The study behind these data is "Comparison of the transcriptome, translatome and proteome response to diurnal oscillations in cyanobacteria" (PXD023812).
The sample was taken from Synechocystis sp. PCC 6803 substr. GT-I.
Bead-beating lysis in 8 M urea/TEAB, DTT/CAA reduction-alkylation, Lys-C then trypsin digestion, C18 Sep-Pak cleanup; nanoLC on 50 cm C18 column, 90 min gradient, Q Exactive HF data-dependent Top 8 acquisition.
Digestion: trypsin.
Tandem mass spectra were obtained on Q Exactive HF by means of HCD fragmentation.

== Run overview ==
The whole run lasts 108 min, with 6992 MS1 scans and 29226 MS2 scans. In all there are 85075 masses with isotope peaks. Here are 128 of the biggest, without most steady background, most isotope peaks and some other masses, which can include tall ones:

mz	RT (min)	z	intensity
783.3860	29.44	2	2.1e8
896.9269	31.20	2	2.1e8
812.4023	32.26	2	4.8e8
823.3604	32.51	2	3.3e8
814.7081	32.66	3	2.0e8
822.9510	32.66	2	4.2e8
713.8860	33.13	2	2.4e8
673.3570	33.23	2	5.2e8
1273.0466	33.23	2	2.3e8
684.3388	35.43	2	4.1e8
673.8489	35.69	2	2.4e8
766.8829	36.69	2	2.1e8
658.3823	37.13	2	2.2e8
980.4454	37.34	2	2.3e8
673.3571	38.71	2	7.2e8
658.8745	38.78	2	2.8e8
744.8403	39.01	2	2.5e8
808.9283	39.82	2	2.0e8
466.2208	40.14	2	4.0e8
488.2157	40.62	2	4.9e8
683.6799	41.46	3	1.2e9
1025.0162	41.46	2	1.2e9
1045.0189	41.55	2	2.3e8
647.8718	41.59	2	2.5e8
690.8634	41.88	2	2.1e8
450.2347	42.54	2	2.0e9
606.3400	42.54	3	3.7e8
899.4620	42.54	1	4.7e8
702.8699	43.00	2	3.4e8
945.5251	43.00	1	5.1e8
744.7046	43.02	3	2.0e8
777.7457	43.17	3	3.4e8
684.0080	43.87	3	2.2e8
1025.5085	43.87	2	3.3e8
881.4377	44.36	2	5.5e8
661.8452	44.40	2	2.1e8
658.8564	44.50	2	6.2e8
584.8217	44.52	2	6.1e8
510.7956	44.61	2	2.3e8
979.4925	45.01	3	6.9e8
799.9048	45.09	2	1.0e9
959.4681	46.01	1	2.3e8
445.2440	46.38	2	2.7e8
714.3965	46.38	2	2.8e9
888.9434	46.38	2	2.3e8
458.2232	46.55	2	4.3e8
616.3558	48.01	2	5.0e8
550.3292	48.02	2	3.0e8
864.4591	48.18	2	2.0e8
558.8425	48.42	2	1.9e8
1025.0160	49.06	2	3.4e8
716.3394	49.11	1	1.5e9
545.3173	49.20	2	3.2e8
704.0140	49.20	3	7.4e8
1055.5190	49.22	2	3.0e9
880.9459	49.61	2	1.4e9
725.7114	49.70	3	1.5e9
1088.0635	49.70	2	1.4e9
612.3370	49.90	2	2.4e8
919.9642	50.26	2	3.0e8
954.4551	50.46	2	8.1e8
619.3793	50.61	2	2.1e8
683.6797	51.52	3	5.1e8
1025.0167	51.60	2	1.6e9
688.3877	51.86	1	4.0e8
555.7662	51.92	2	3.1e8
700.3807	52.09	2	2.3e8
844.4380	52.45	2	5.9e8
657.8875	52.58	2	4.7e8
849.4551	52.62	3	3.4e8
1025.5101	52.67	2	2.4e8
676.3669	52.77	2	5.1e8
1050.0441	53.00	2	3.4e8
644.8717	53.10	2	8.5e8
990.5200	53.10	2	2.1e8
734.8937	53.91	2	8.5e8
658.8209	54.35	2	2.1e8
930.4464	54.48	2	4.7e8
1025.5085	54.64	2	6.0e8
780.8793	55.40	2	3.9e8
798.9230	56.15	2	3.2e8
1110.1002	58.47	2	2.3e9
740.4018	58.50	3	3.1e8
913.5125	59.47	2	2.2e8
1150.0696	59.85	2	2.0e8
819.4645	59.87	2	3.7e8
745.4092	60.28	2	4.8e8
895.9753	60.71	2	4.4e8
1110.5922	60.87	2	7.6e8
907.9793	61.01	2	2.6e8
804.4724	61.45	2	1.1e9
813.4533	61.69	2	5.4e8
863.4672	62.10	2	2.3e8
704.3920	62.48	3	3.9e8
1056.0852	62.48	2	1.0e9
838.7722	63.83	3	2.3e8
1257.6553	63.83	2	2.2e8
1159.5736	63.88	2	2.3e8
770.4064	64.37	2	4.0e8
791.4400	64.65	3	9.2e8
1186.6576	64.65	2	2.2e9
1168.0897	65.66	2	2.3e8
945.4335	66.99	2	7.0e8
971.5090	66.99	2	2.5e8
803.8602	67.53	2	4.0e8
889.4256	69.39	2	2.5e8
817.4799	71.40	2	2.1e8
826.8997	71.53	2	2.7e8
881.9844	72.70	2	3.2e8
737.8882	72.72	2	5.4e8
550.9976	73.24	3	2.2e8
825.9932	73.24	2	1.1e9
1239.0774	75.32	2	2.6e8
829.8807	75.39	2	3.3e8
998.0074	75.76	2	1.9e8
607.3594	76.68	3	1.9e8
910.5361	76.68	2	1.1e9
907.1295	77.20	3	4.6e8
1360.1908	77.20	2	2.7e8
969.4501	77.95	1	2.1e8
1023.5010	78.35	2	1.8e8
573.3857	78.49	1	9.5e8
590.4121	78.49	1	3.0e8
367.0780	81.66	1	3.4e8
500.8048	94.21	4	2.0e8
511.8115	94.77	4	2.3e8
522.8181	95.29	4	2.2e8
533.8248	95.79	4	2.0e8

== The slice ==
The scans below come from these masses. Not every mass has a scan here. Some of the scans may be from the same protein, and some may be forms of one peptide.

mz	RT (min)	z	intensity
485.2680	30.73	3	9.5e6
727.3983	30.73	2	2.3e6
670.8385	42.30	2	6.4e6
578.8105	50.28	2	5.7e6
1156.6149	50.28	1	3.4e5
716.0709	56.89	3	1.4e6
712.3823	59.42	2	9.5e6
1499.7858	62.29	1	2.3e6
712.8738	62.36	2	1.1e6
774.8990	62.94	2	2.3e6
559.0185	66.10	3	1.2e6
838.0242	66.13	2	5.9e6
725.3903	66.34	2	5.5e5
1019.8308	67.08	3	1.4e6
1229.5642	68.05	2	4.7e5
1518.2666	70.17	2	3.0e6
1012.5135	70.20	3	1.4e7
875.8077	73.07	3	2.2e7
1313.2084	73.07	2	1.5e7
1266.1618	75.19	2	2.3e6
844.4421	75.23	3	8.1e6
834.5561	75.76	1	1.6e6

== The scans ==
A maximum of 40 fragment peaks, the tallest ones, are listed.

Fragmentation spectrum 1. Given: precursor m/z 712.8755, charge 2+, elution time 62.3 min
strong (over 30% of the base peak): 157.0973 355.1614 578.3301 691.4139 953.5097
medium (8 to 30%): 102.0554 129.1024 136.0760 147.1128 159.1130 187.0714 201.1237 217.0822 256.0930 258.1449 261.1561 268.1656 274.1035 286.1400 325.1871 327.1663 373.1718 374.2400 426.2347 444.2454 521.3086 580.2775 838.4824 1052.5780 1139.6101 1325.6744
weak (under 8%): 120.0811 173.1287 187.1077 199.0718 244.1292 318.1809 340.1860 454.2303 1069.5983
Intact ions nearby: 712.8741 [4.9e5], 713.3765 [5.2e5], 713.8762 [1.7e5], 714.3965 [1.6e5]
Peak labels: 953.5097 [y8], 157.0973 [b2], 578.3301 [y5], 691.4139 [y6], 355.1614 [b4-18], 261.1561 [y2], 838.4824 [y7], 1139.6101 [y10], 274.1035 [int GES], 286.1400 [b3], 373.1718 [b4], 102.0554 [immonium E], 1052.5780 [y9], 374.2400 [y3], 129.1024 [a2], 187.0714 [int GE], 256.0930 [int GES-18], 1325.6744 [y12], 159.1130 [int SV-28], 147.1128 [y1], 217.0822 [int ES], 521.3086 [y4], 258.1449 [a3], 199.0718 [int ES-18], 318.1809 [int FLG], 120.0811 [immonium F], 454.2303 [b5-18], 187.1077 [int SV], 244.1292 [y2-17]
Proposed sequence: VGESVN(deam)FLGFLNK (confidence 0.99)
Source protein: Slr1590 protein (slr1590, P72968)

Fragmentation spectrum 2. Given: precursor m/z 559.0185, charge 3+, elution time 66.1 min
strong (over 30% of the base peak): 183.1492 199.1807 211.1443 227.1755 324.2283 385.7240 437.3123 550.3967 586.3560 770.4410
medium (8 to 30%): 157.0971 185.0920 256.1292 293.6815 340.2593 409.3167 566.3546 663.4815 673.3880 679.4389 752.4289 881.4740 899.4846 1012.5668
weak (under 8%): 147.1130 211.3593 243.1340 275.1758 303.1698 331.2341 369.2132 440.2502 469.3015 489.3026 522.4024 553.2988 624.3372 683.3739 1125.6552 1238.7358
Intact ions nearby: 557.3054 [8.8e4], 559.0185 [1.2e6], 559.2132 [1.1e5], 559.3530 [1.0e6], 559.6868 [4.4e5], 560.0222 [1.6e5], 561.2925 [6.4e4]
Peak labels: 770.4410 [y8], 586.3560 [y6], 199.1807 [a2], 324.2283 [b3], 437.3123 [b4], 211.1443 [int LP], 385.7240 [y8(2+)], 550.3967 [b5], 183.1492 [int LP-28], 227.1755 [b2], 673.3880 [y7], 663.4815 [b6], 185.0920 [int PS], 679.4389 [int PIILLE], 293.6815 [y6(2+)], 157.0971 [int PS-28], 881.4740 [y9-18], 1012.5668 [y10], 899.4846 [y9], 409.3167 [a4], 752.4289 [y8-18], 256.1292 [int PSA], 340.2593 [int IIL], 1238.7358 [y12], 1125.6552 [y11], 243.1340 [int LE], 440.2502 [int PSALA], 489.3026 [y5], 553.2988 [int PSPSAL], 522.4024 [a5], 469.3015 [int ILLE], 369.2132 [int PSAL], 147.1130 [y1], 331.2341 [y3]
Proposed sequence: LLPIILLEPSPSALAK (confidence 0.99)
Source protein: Circadian clock oscillator protein KaiA (kaiA, P74644)

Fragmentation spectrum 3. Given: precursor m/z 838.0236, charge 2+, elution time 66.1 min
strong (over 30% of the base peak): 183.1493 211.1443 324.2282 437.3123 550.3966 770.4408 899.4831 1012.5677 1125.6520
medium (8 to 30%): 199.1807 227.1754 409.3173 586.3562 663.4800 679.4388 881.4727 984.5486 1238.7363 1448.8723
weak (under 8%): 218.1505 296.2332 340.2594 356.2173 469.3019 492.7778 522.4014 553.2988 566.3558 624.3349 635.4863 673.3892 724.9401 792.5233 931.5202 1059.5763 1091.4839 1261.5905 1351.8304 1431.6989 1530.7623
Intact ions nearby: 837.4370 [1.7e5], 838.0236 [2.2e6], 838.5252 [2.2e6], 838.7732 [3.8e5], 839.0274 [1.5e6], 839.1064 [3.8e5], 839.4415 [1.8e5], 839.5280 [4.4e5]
The same neutral mass as scan 2, at another charge and at about the same time. Shared peaks include that scan's b6, y6, y7, y8, y9, y10, y11 and y12.
Peak labels: 770.4408 [y8], 324.2282 [b3], 211.1443 [int LP], 1012.5677 [y10], 437.3123 [b4], 1125.6520 [y11], 899.4831 [y9], 183.1493 [int LP-28], 550.3966 [b5], 1238.7363 [y12], 881.4727 [y9-18], 679.4388 [int PIILLE], 586.3562 [y6], 227.1754 [b2], 663.4800 [b6], 199.1807 [a2], 409.3173 [a4], 1448.8723 [y14], 522.4014 [a5], 553.2988 [int PSPSAL], 724.9401 [y14(2+)], 469.3019 [int ILLE], 340.2594 [int IIL], 296.2332 [a3], 1351.8304 [y13], 635.4863 [a6], 218.1505 [y2], 356.2173 [int LLE], 673.3892 [y7]
Proposed sequence: LLPIILLEPSPSALAK (confidence 0.99)
Source protein: Circadian clock oscillator protein KaiA (kaiA, P74644)

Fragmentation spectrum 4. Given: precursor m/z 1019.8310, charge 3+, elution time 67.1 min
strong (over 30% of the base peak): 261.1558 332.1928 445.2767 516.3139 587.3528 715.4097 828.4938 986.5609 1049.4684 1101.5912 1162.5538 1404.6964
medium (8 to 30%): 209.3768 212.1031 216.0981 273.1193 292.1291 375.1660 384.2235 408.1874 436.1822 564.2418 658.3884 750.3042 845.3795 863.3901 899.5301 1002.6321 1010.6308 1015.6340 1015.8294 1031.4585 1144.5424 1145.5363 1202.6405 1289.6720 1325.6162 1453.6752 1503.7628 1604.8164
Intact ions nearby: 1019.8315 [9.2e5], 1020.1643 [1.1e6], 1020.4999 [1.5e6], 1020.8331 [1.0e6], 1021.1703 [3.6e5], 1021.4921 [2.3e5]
Peak labels: 715.4097 [y8], 1404.6964 [y15], 828.4938 [y9], 332.1928 [y3], 1162.5538 [b10], 1101.5912 [y12], 1049.4684 [b9], 261.1558 [y2], 986.5609 [y11], 587.3528 [y6], 445.2767 [y4], 516.3139 [y5], 863.3901 [b8], 1289.6720 [y14], 899.5301 [y10], 1202.6405 [y13], 216.0981 [b2], 658.3884 [y7], 1325.6162 [b11], 292.1291 [int YQ], 1604.8164 [y17], 1503.7628 [y16], 273.1193 [b3], 750.3042 [b7], 408.1874 [a4], 564.2418 [b5], 1145.5363 [b10-17], 1144.5424 [b10-18], 845.3795 [b8-18], 1031.4585 [b9-18], 436.1822 [b4], 1453.6752 [b12]
Proposed sequence: SQGYQN(deam)ALWLYQTVDSTDSALGAAALANK (confidence 0.95)
Source protein: Slr1590 protein (slr1590, P72968)

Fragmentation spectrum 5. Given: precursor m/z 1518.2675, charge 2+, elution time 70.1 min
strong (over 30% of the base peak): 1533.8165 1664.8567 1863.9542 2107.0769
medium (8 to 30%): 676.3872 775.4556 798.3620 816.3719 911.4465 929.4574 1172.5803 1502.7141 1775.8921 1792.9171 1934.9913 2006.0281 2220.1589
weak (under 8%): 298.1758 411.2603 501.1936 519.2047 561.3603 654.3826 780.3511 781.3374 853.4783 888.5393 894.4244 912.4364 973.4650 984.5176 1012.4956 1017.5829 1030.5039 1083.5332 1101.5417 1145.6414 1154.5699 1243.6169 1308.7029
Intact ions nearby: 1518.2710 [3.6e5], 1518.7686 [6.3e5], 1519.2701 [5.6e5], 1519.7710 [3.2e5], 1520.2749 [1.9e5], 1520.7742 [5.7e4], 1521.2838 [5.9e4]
Peak labels: 1533.8165 [y13], 2107.0769 [y19], 1664.8567 [y14], 1863.9542 [y16], 1934.9913 [y17], 1792.9171 [y15], 2220.1589 [y20], 2006.0281 [y18], 929.4574 [b9], 816.3719 [b8], 676.3872 [y6], 798.3620 [b8-18], 775.4556 [y7], 1775.8921 [y15-17], 911.4465 [b9-18], 1172.5803 [b12], 1502.7141 [b15], 1083.5332 [b11-18], 561.3603 [y5], 888.5393 [y8], 912.4364 [b9-17], 1017.5829 [y9], 1308.7029 [y11], 411.2603 [int PSLI], 1145.6414 [y10], 501.1936 [b5-18], 1030.5039 [b10], 298.1758 [int PSL], 1101.5417 [b11], 1243.6169 [b13], 1154.5699 [b12-18], 1012.4956 [b10-18], 519.2047 [b5]
Proposed sequence: DSTTNPSLITAAAQMPQYQEIVDSTLLK (confidence 0.99)
Source protein: Transaldolase (tal, P72797)

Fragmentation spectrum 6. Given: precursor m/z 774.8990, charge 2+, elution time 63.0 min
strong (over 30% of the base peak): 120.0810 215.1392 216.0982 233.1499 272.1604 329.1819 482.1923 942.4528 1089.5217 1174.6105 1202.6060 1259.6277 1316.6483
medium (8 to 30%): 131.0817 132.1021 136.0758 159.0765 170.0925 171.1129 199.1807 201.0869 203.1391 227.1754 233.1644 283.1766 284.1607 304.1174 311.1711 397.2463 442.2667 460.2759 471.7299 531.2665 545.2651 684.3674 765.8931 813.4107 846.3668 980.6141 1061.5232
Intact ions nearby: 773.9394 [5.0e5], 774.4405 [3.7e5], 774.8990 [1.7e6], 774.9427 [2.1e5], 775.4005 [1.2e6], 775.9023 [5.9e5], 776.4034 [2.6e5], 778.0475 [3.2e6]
Peak labels: 329.1819 [y4-18], 1202.6060 [b10], 1089.5217 [b9], 942.4528 [b8], 120.0810 [immonium F], 215.1392 [y2-18], 1259.6277 [b11], 233.1499 [y2], 1316.6483 [b12], 1174.6105 [a10], 216.0982 [int GGT], 272.1604 [y3-18], 813.4107 [b7], 159.0765 [int GT], 545.2651 [b9(2+)], 1061.5232 [a9], 684.3674 [b6], 471.7299 [b8(2+)], 132.1021 [y1], 442.2667 [y5-18], 765.8931 [precursor-18(2+)], 460.2759 [y5], 171.1129 [b2], 131.0817 [int GT-28]
Proposed sequence: LGDREIEEFLGGTL (confidence 0.99)
Source protein: Serine acetyltransferase (cysE, P74089)

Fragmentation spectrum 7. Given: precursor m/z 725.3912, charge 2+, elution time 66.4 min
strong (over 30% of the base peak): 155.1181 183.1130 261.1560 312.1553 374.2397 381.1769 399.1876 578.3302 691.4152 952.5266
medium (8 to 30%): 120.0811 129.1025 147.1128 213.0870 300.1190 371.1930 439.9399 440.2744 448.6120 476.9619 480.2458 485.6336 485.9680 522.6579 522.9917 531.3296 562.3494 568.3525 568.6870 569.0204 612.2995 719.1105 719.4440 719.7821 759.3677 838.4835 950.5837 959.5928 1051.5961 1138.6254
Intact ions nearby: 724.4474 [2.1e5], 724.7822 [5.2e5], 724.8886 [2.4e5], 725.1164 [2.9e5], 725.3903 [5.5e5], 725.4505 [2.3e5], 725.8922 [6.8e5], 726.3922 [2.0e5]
Relative to scan 1, this peptide measures about 25.03 Da heavier. The peaks in common include scan 1's y1, y2, y3, y5, y6 and y7.
Peak labels: 381.1769 [b4-18], 183.1130 [b2], 952.5266 [y8], 312.1553 [b3], 578.3302 [y5], 399.1876 [b4], 261.1560 [y2], 691.4152 [y6], 374.2397 [y3], 155.1181 [a2], 759.3677 [b7], 1138.6254 [y10], 480.2458 [b5-18], 120.0811 [immonium F], 838.4835 [y7], 1051.5961 [y9], 612.2995 [b6], 129.1025 [y1-18], 147.1128 [y1], 371.1930 [a4]
Proposed sequence: (+26)-VGESVNFLGFLNK (confidence 0.90)
Source protein: Slr1590 protein (slr1590, P72968)

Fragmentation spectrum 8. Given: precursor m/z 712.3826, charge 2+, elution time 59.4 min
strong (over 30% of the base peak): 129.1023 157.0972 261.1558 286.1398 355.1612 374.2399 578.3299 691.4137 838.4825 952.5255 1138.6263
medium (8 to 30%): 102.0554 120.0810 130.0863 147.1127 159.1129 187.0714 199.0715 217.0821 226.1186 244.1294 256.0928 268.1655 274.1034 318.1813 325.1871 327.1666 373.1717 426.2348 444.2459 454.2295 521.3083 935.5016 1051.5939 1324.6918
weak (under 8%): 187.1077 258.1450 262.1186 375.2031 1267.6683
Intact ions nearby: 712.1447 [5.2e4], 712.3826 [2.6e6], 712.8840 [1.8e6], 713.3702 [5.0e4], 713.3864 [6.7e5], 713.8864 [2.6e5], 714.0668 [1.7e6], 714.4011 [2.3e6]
Relative to scan 1, this peptide measures about 0.99 Da lighter. The peaks in common include that scan's b4, y1, y2, y3, y4, y5, y6 and y7. Shifted by that mass: that scan's y8 to 952.5255, y9 to 1051.5939, y10 to 1138.6263, y12 to 1324.6918.
Peak labels: 952.5255 [y8], 578.3299 [y5], 157.0972 [b2], 691.4137 [y6], 261.1558 [y2], 838.4825 [y7], 1138.6263 [y10], 355.1612 [b4-18], 374.2399 [y3], 129.1023 [a2], 286.1398 [b3], 1051.5939 [y9], 102.0554 [immonium E], 1324.6918 [y12], 373.1717 [b4], 274.1034 [int GES], 187.0714 [int GE], 521.3083 [y4], 147.1127 [y1], 256.0928 [int GES-18], 244.1294 [y2-17], 318.1813 [int FLG], 159.1129 [int SV-28], 217.0821 [int ES], 935.5016 [y8-17], 199.0715 [int ES-18], 120.0810 [immonium F], 130.0863 [y1-17], 454.2295 [b5-18], 1267.6683 [y11], 375.2031 [int NFL], 262.1186 [int NF], 258.1450 [a3], 187.1077 [int SV]
Proposed sequence: VGESVNFLGFLNK (confidence 0.99)
Source protein: Slr1590 protein (slr1590, P72968)

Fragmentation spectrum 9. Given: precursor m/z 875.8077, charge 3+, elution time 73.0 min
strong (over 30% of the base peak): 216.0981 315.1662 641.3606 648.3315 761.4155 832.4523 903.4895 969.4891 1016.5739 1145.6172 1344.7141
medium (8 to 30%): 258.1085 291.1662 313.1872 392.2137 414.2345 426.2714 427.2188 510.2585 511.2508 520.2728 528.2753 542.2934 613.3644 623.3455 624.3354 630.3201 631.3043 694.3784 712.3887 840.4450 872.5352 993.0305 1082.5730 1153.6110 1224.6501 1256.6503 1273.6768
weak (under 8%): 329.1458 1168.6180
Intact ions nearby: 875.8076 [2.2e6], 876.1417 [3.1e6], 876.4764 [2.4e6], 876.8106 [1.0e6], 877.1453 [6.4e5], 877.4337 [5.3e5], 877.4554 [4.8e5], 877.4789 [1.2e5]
Peak labels: 641.3606 [b6], 832.4523 [y8], 903.4895 [y9], 216.0981 [b2], 315.1662 [b3], 648.3315 [y6], 761.4155 [y7], 1016.5739 [y10], 1145.6172 [y11], 1344.7141 [y13], 528.2753 [b5], 624.3354 [b6-17], 1273.6768 [y12], 427.2188 [int PTLD], 520.2728 [y5], 392.2137 [y4], 631.3043 [y6-17], 414.2345 [b4], 623.3455 [b6-18], 313.1872 [int VVN], 511.2508 [b5-17], 291.1662 [y3], 993.0305 [y19(2+)], 1256.6503 [y12-17], 613.3644 [a6], 630.3201 [y6-18], 258.1085 [int QE], 426.2714 [int VVNI], 329.1458 [int AQE], 1168.6180 [b11]
Proposed sequence: SQVVNIPTLDTLAQELAAIQQTGSK (confidence 0.99)
Source protein: Slr1926 protein (slr1926, P74478)

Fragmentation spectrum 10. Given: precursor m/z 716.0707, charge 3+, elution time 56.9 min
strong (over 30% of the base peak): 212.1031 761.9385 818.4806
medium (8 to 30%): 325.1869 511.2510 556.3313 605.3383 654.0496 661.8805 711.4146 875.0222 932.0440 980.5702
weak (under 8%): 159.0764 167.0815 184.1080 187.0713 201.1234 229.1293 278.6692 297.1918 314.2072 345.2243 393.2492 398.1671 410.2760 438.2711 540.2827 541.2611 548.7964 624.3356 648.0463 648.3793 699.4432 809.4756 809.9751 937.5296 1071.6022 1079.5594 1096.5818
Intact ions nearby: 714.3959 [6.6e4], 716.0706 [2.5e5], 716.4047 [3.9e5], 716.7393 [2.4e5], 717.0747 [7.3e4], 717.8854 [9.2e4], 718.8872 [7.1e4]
Peak labels: 761.9385 [y13(2+)], 818.4806 [y14(2+)], 212.1031 [int PN], 875.0222 [y15(2+)], 325.1869 [int PNL], 711.4146 [y12(2+)], 661.8805 [y11(2+)], 932.0440 [y16(2+)], 980.5702 [y17(2+)], 556.3313 [y4], 654.0496 [y17(3+)], 511.2510 [b5], 605.3383 [y10(2+)], 548.7964 [y9(2+)], 1079.5594 [y9-17], 438.2711 [int PNLL], 624.3356 [b6], 184.1080 [int PN-28], 809.9751 [y14-17(2+)], 398.1671 [b4], 809.4756 [y14-18(2+)], 937.5296 [b9], 159.0764 [a2], 541.2611 [int PQSLD], 187.0713 [b2], 278.6692 [y4(2+)], 540.2827 [y9-17(2+)], 201.1234 [int TV], 314.2072 [int LTV], 1096.5818 [y9]
Proposed sequence: ADPNLLTVILPQSLDRQPR (confidence 0.99)
Source protein: Slr1926 protein (slr1926, P74478)

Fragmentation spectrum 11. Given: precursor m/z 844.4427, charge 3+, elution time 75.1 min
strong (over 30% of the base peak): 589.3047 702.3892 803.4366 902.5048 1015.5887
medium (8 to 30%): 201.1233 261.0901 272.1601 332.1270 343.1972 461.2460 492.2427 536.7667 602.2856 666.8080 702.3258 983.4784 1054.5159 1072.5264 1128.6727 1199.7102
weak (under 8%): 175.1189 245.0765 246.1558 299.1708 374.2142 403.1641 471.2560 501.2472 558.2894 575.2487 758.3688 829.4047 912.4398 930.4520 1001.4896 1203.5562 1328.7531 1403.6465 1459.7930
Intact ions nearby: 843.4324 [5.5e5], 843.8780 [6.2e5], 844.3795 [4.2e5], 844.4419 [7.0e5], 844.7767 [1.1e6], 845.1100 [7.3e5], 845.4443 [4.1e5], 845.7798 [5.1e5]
Peak labels: 902.5048 [y8], 803.4366 [y7], 1015.5887 [y9], 589.3047 [y5], 702.3892 [y6], 461.2460 [y4], 1072.5264 [b12], 272.1601 [b3], 1128.6727 [y10], 201.1233 [b2], 261.0901 [int ME], 343.1972 [b4], 1199.7102 [y11], 332.1270 [int AME], 1054.5159 [b12-18], 983.4784 [b11-18], 471.2560 [b5], 374.2142 [y3], 1328.7531 [y12], 246.1558 [y2], 1001.4896 [b11], 175.1189 [y1], 1403.6465 [b15], 758.3688 [b8], 829.4047 [b9], 1203.5562 [b13], 912.4398 [b10-18], 930.4520 [b10], 403.1641 [int AAME], 558.2894 [b6], 1459.7930 [y13]
Proposed sequence: SLAAQSAEATAAMEALIVTIQSQAR (confidence 0.99)
Source protein: Methyl-accepting chemotaxis protein II (tar, Q55444)

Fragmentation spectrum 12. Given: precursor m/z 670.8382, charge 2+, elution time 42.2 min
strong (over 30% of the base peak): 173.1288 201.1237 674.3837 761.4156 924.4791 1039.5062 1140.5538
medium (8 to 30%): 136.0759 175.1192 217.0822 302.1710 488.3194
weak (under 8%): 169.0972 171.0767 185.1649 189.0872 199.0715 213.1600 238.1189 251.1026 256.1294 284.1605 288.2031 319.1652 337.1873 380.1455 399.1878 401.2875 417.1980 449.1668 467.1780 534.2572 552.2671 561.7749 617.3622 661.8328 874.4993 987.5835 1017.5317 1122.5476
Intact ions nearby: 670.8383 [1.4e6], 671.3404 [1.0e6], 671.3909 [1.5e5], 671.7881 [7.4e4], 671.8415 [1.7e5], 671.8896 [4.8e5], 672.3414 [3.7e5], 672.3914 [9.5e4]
Peak labels: 173.1288 [a2], 761.4156 [y7], 201.1237 [b2], 1140.5538 [y10], 924.4791 [y8], 674.3837 [y6], 1039.5062 [y9], 136.0759 [immonium Y], 217.0822 [int TD], 488.3194 [y4], 175.1192 [y1], 302.1710 [b3], 399.1878 [b4-18], 417.1980 [b4], 661.8328 [precursor-18(2+)], 251.1026 [int YS], 617.3622 [y5], 189.0872 [int TD-28], 288.2031 [y2], 380.1455 [int TDY], 561.7749 [y10-18(2+)], 284.1605 [b3-18], 1122.5476 [y10-18], 401.2875 [y3], 199.0715 [int TD-18], 467.1780 [int TDYS]
Proposed sequence: SLTDYSGESLIR (confidence 0.99)
Source protein: Slr1590 protein (slr1590, P72968)

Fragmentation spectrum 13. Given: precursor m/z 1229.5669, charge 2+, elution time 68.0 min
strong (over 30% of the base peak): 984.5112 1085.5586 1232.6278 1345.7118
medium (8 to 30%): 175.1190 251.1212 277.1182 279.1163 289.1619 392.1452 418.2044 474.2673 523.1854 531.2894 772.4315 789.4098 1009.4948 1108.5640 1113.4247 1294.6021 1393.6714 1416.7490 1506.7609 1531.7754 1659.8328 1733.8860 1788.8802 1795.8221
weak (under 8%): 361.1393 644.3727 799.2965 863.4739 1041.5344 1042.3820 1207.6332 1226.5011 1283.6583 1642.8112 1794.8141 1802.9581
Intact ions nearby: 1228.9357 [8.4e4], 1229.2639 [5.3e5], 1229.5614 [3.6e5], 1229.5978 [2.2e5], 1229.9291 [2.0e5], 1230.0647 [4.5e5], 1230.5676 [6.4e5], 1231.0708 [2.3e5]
Peak labels: 984.5112 [y8], 1232.6278 [y10], 1085.5586 [y9], 1345.7118 [y11], 1531.7754 [y13], 1416.7490 [y12], 772.4315 [y6], 175.1190 [y1], 1659.8328 [y14], 1788.8802 [y15], 289.1619 [y2], 418.2044 [y3], 392.1452 [int FED], 251.1212 [a2], 523.1854 [b4], 279.1163 [b2], 531.2894 [y4], 1113.4247 [b9], 277.1182 [int FE], 799.2965 [b6], 1642.8112 [y14-17], 1042.3820 [b8], 644.3727 [y5], 1226.5011 [b10]
Proposed sequence: MFEDFEQDALFTPDQLLENR (confidence 0.99)
Source protein: Slr0650 protein (slr0650, Q55730)

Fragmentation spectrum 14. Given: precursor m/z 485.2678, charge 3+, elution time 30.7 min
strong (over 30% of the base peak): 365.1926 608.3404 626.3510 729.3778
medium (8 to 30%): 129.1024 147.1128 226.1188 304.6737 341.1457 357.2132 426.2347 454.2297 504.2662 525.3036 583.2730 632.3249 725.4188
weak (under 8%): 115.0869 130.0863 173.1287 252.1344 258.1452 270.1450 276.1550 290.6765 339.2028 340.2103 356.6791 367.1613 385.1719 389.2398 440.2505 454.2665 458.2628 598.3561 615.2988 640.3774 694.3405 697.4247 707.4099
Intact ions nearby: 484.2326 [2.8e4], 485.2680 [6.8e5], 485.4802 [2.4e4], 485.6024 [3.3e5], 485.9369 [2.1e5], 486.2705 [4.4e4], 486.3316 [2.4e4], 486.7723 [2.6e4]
Peak labels: 729.3778 [y6], 365.1926 [y6(2+)], 608.3404 [b6-18], 626.3510 [b6], 341.1457 [int PQD], 357.2132 [b3], 525.3036 [b5], 454.2297 [int PQDI], 504.2662 [y4], 304.6737 [b6-18(2+)], 583.2730 [int PQDIE], 226.1188 [int PQ], 632.3249 [y5], 129.1024 [y1-18], 725.4188 [b7], 147.1128 [y1], 426.2347 [int TVPQ], 454.2665 [b4], 389.2398 [y3], 252.1344 [int PAT-18], 615.2988 [y5-17], 270.1450 [int PAT], 707.4099 [b7-18], 130.0863 [y1-17], 356.6791 [y6-17(2+)], 598.3561 [a6], 385.1719 [int DPAT], 339.2028 [b3-18], 258.1452 [y2-18], 276.1550 [y2], 697.4247 [a7]
Proposed sequence: KLDPATVPQDIEK (confidence 0.99)
Source protein: Transaldolase (tal, P72797)

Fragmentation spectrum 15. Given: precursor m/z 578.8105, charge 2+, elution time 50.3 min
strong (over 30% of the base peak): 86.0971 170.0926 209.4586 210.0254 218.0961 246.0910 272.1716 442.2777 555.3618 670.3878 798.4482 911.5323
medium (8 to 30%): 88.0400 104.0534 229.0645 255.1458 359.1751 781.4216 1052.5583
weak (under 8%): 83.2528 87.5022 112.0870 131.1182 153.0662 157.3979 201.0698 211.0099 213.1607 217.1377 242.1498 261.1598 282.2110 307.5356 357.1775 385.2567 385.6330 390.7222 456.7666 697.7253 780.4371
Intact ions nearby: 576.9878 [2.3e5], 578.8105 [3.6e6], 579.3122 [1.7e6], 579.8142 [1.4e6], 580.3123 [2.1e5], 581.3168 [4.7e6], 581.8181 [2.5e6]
Peak labels: 798.4482 [y7], 911.5323 [y8], 218.0961 [a2], 246.0910 [b2], 670.3878 [y6], 86.0971 [immonium L/I], 555.3618 [y5], 272.1716 [y2], 442.2777 [y4], 359.1751 [b3], 781.4216 [y7-17], 88.0400 [immonium D], 104.0534 [immonium M], 229.0645 [b2-17], 255.1458 [y2-17], 357.1775 [int LQD], 242.1498 [int LQ], 780.4371 [y7-18], 390.7222 [y7-18(2+)], 385.2567 [y3], 112.0870 [immonium R-17]
Proposed sequence: NMLQDLGLPR (confidence 0.99)
Source protein: Slr0058 protein (slr0058, Q55149)

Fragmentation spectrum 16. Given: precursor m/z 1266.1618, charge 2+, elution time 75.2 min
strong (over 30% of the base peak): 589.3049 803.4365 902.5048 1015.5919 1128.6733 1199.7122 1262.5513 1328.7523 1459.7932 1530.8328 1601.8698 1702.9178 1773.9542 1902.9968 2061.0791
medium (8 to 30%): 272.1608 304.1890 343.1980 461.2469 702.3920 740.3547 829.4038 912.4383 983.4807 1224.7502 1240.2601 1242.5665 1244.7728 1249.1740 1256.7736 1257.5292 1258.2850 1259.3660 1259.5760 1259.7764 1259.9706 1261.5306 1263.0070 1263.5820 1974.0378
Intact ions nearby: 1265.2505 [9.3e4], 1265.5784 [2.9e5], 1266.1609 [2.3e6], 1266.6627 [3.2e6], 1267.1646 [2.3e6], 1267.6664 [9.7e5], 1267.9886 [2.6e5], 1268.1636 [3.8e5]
Same neutral mass as scan 11, at another charge and at about the same time. Shared peaks include scan 11's y6, y7, y8, y9, y10, y11, y12 and y13.
Peak labels: 803.4365 [y7], 902.5048 [y8], 1530.8328 [y14], 1459.7932 [y13], 1702.9178 [y16], 1601.8698 [y15], 1328.7523 [y12], 1015.5919 [y9], 1199.7122 [y11], 1773.9542 [y17], 589.3049 [y5], 1128.6733 [y10], 1902.9968 [y18], 2061.0791 [y20], 272.1608 [b3], 1974.0378 [y19], 702.3920 [y6], 461.2469 [y4], 983.4807 [b11-18], 829.4038 [b9], 343.1980 [b4], 740.3547 [b8-18], 912.4383 [b10-18]
Proposed sequence: SLAAQSAEATAAMEALIVTIQSQAR (confidence 0.99)
Source protein: Methyl-accepting chemotaxis protein II (tar, Q55444)

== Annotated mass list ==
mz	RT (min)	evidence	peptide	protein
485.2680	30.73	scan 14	KLDPATVPQDIEK	tal
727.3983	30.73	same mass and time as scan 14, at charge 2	KLDPATVPQDIEK	tal
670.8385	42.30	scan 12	SLTDYSGESLIR	Slr1590 protein (P72968)
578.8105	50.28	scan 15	NMLQDLGLPR	Slr0058 protein (Q55149)
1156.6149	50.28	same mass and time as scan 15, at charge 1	NMLQDLGLPR	Slr0058 protein (Q55149)
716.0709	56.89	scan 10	ADPNLLTVILPQSLDRQPR	Slr1926 protein (P74478)
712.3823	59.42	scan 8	VGESVNFLGFLNK	Slr1590 protein (P72968)
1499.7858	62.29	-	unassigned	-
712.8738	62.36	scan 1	VGESVN(deam)FLGFLNK	Slr1590 protein (P72968)
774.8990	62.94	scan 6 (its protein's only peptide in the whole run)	LGDREIEEFLGGTL	cysE (rests on one peptide)
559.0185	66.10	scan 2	LLPIILLEPSPSALAK	kaiA
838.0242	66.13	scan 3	LLPIILLEPSPSALAK	kaiA
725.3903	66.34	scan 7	(+26)-VGESVNFLGFLNK	Slr1590 protein (P72968)
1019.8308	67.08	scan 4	SQGYQN(deam)ALWLYQTVDSTDSALGAAALANK	Slr1590 protein (P72968)
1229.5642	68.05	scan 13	MFEDFEQDALFTPDQLLENR	Slr0650 protein (Q55730)
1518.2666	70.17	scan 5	DSTTNPSLITAAAQMPQYQEIVDSTLLK	tal
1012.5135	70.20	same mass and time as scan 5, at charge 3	DSTTNPSLITAAAQMPQYQEIVDSTLLK	tal
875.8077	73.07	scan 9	SQVVNIPTLDTLAQELAAIQQTGSK	Slr1926 protein (P74478)
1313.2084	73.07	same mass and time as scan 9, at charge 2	SQVVNIPTLDTLAQELAAIQQTGSK	Slr1926 protein (P74478)
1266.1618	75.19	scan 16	SLAAQSAEATAAMEALIVTIQSQAR	tar
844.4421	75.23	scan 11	SLAAQSAEATAAMEALIVTIQSQAR	tar
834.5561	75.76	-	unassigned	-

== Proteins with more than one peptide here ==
- Scans 1, 4, 7, 8 and 12: 3 peptides of Slr1590 protein (slr1590, P72968). These scans cover residues 70-111 and 152-163 of its 295 residues.
- Scans 5 and 14: 2 peptides of Transaldolase (tal, P72797). These scans cover residues 32-59 and 265-277 of its 391 residues.
- Scans 9 and 10: 2 peptides of Slr1926 protein (slr1926, P74478). These scans cover residues 58-82 and 133-151 of its 223 residues.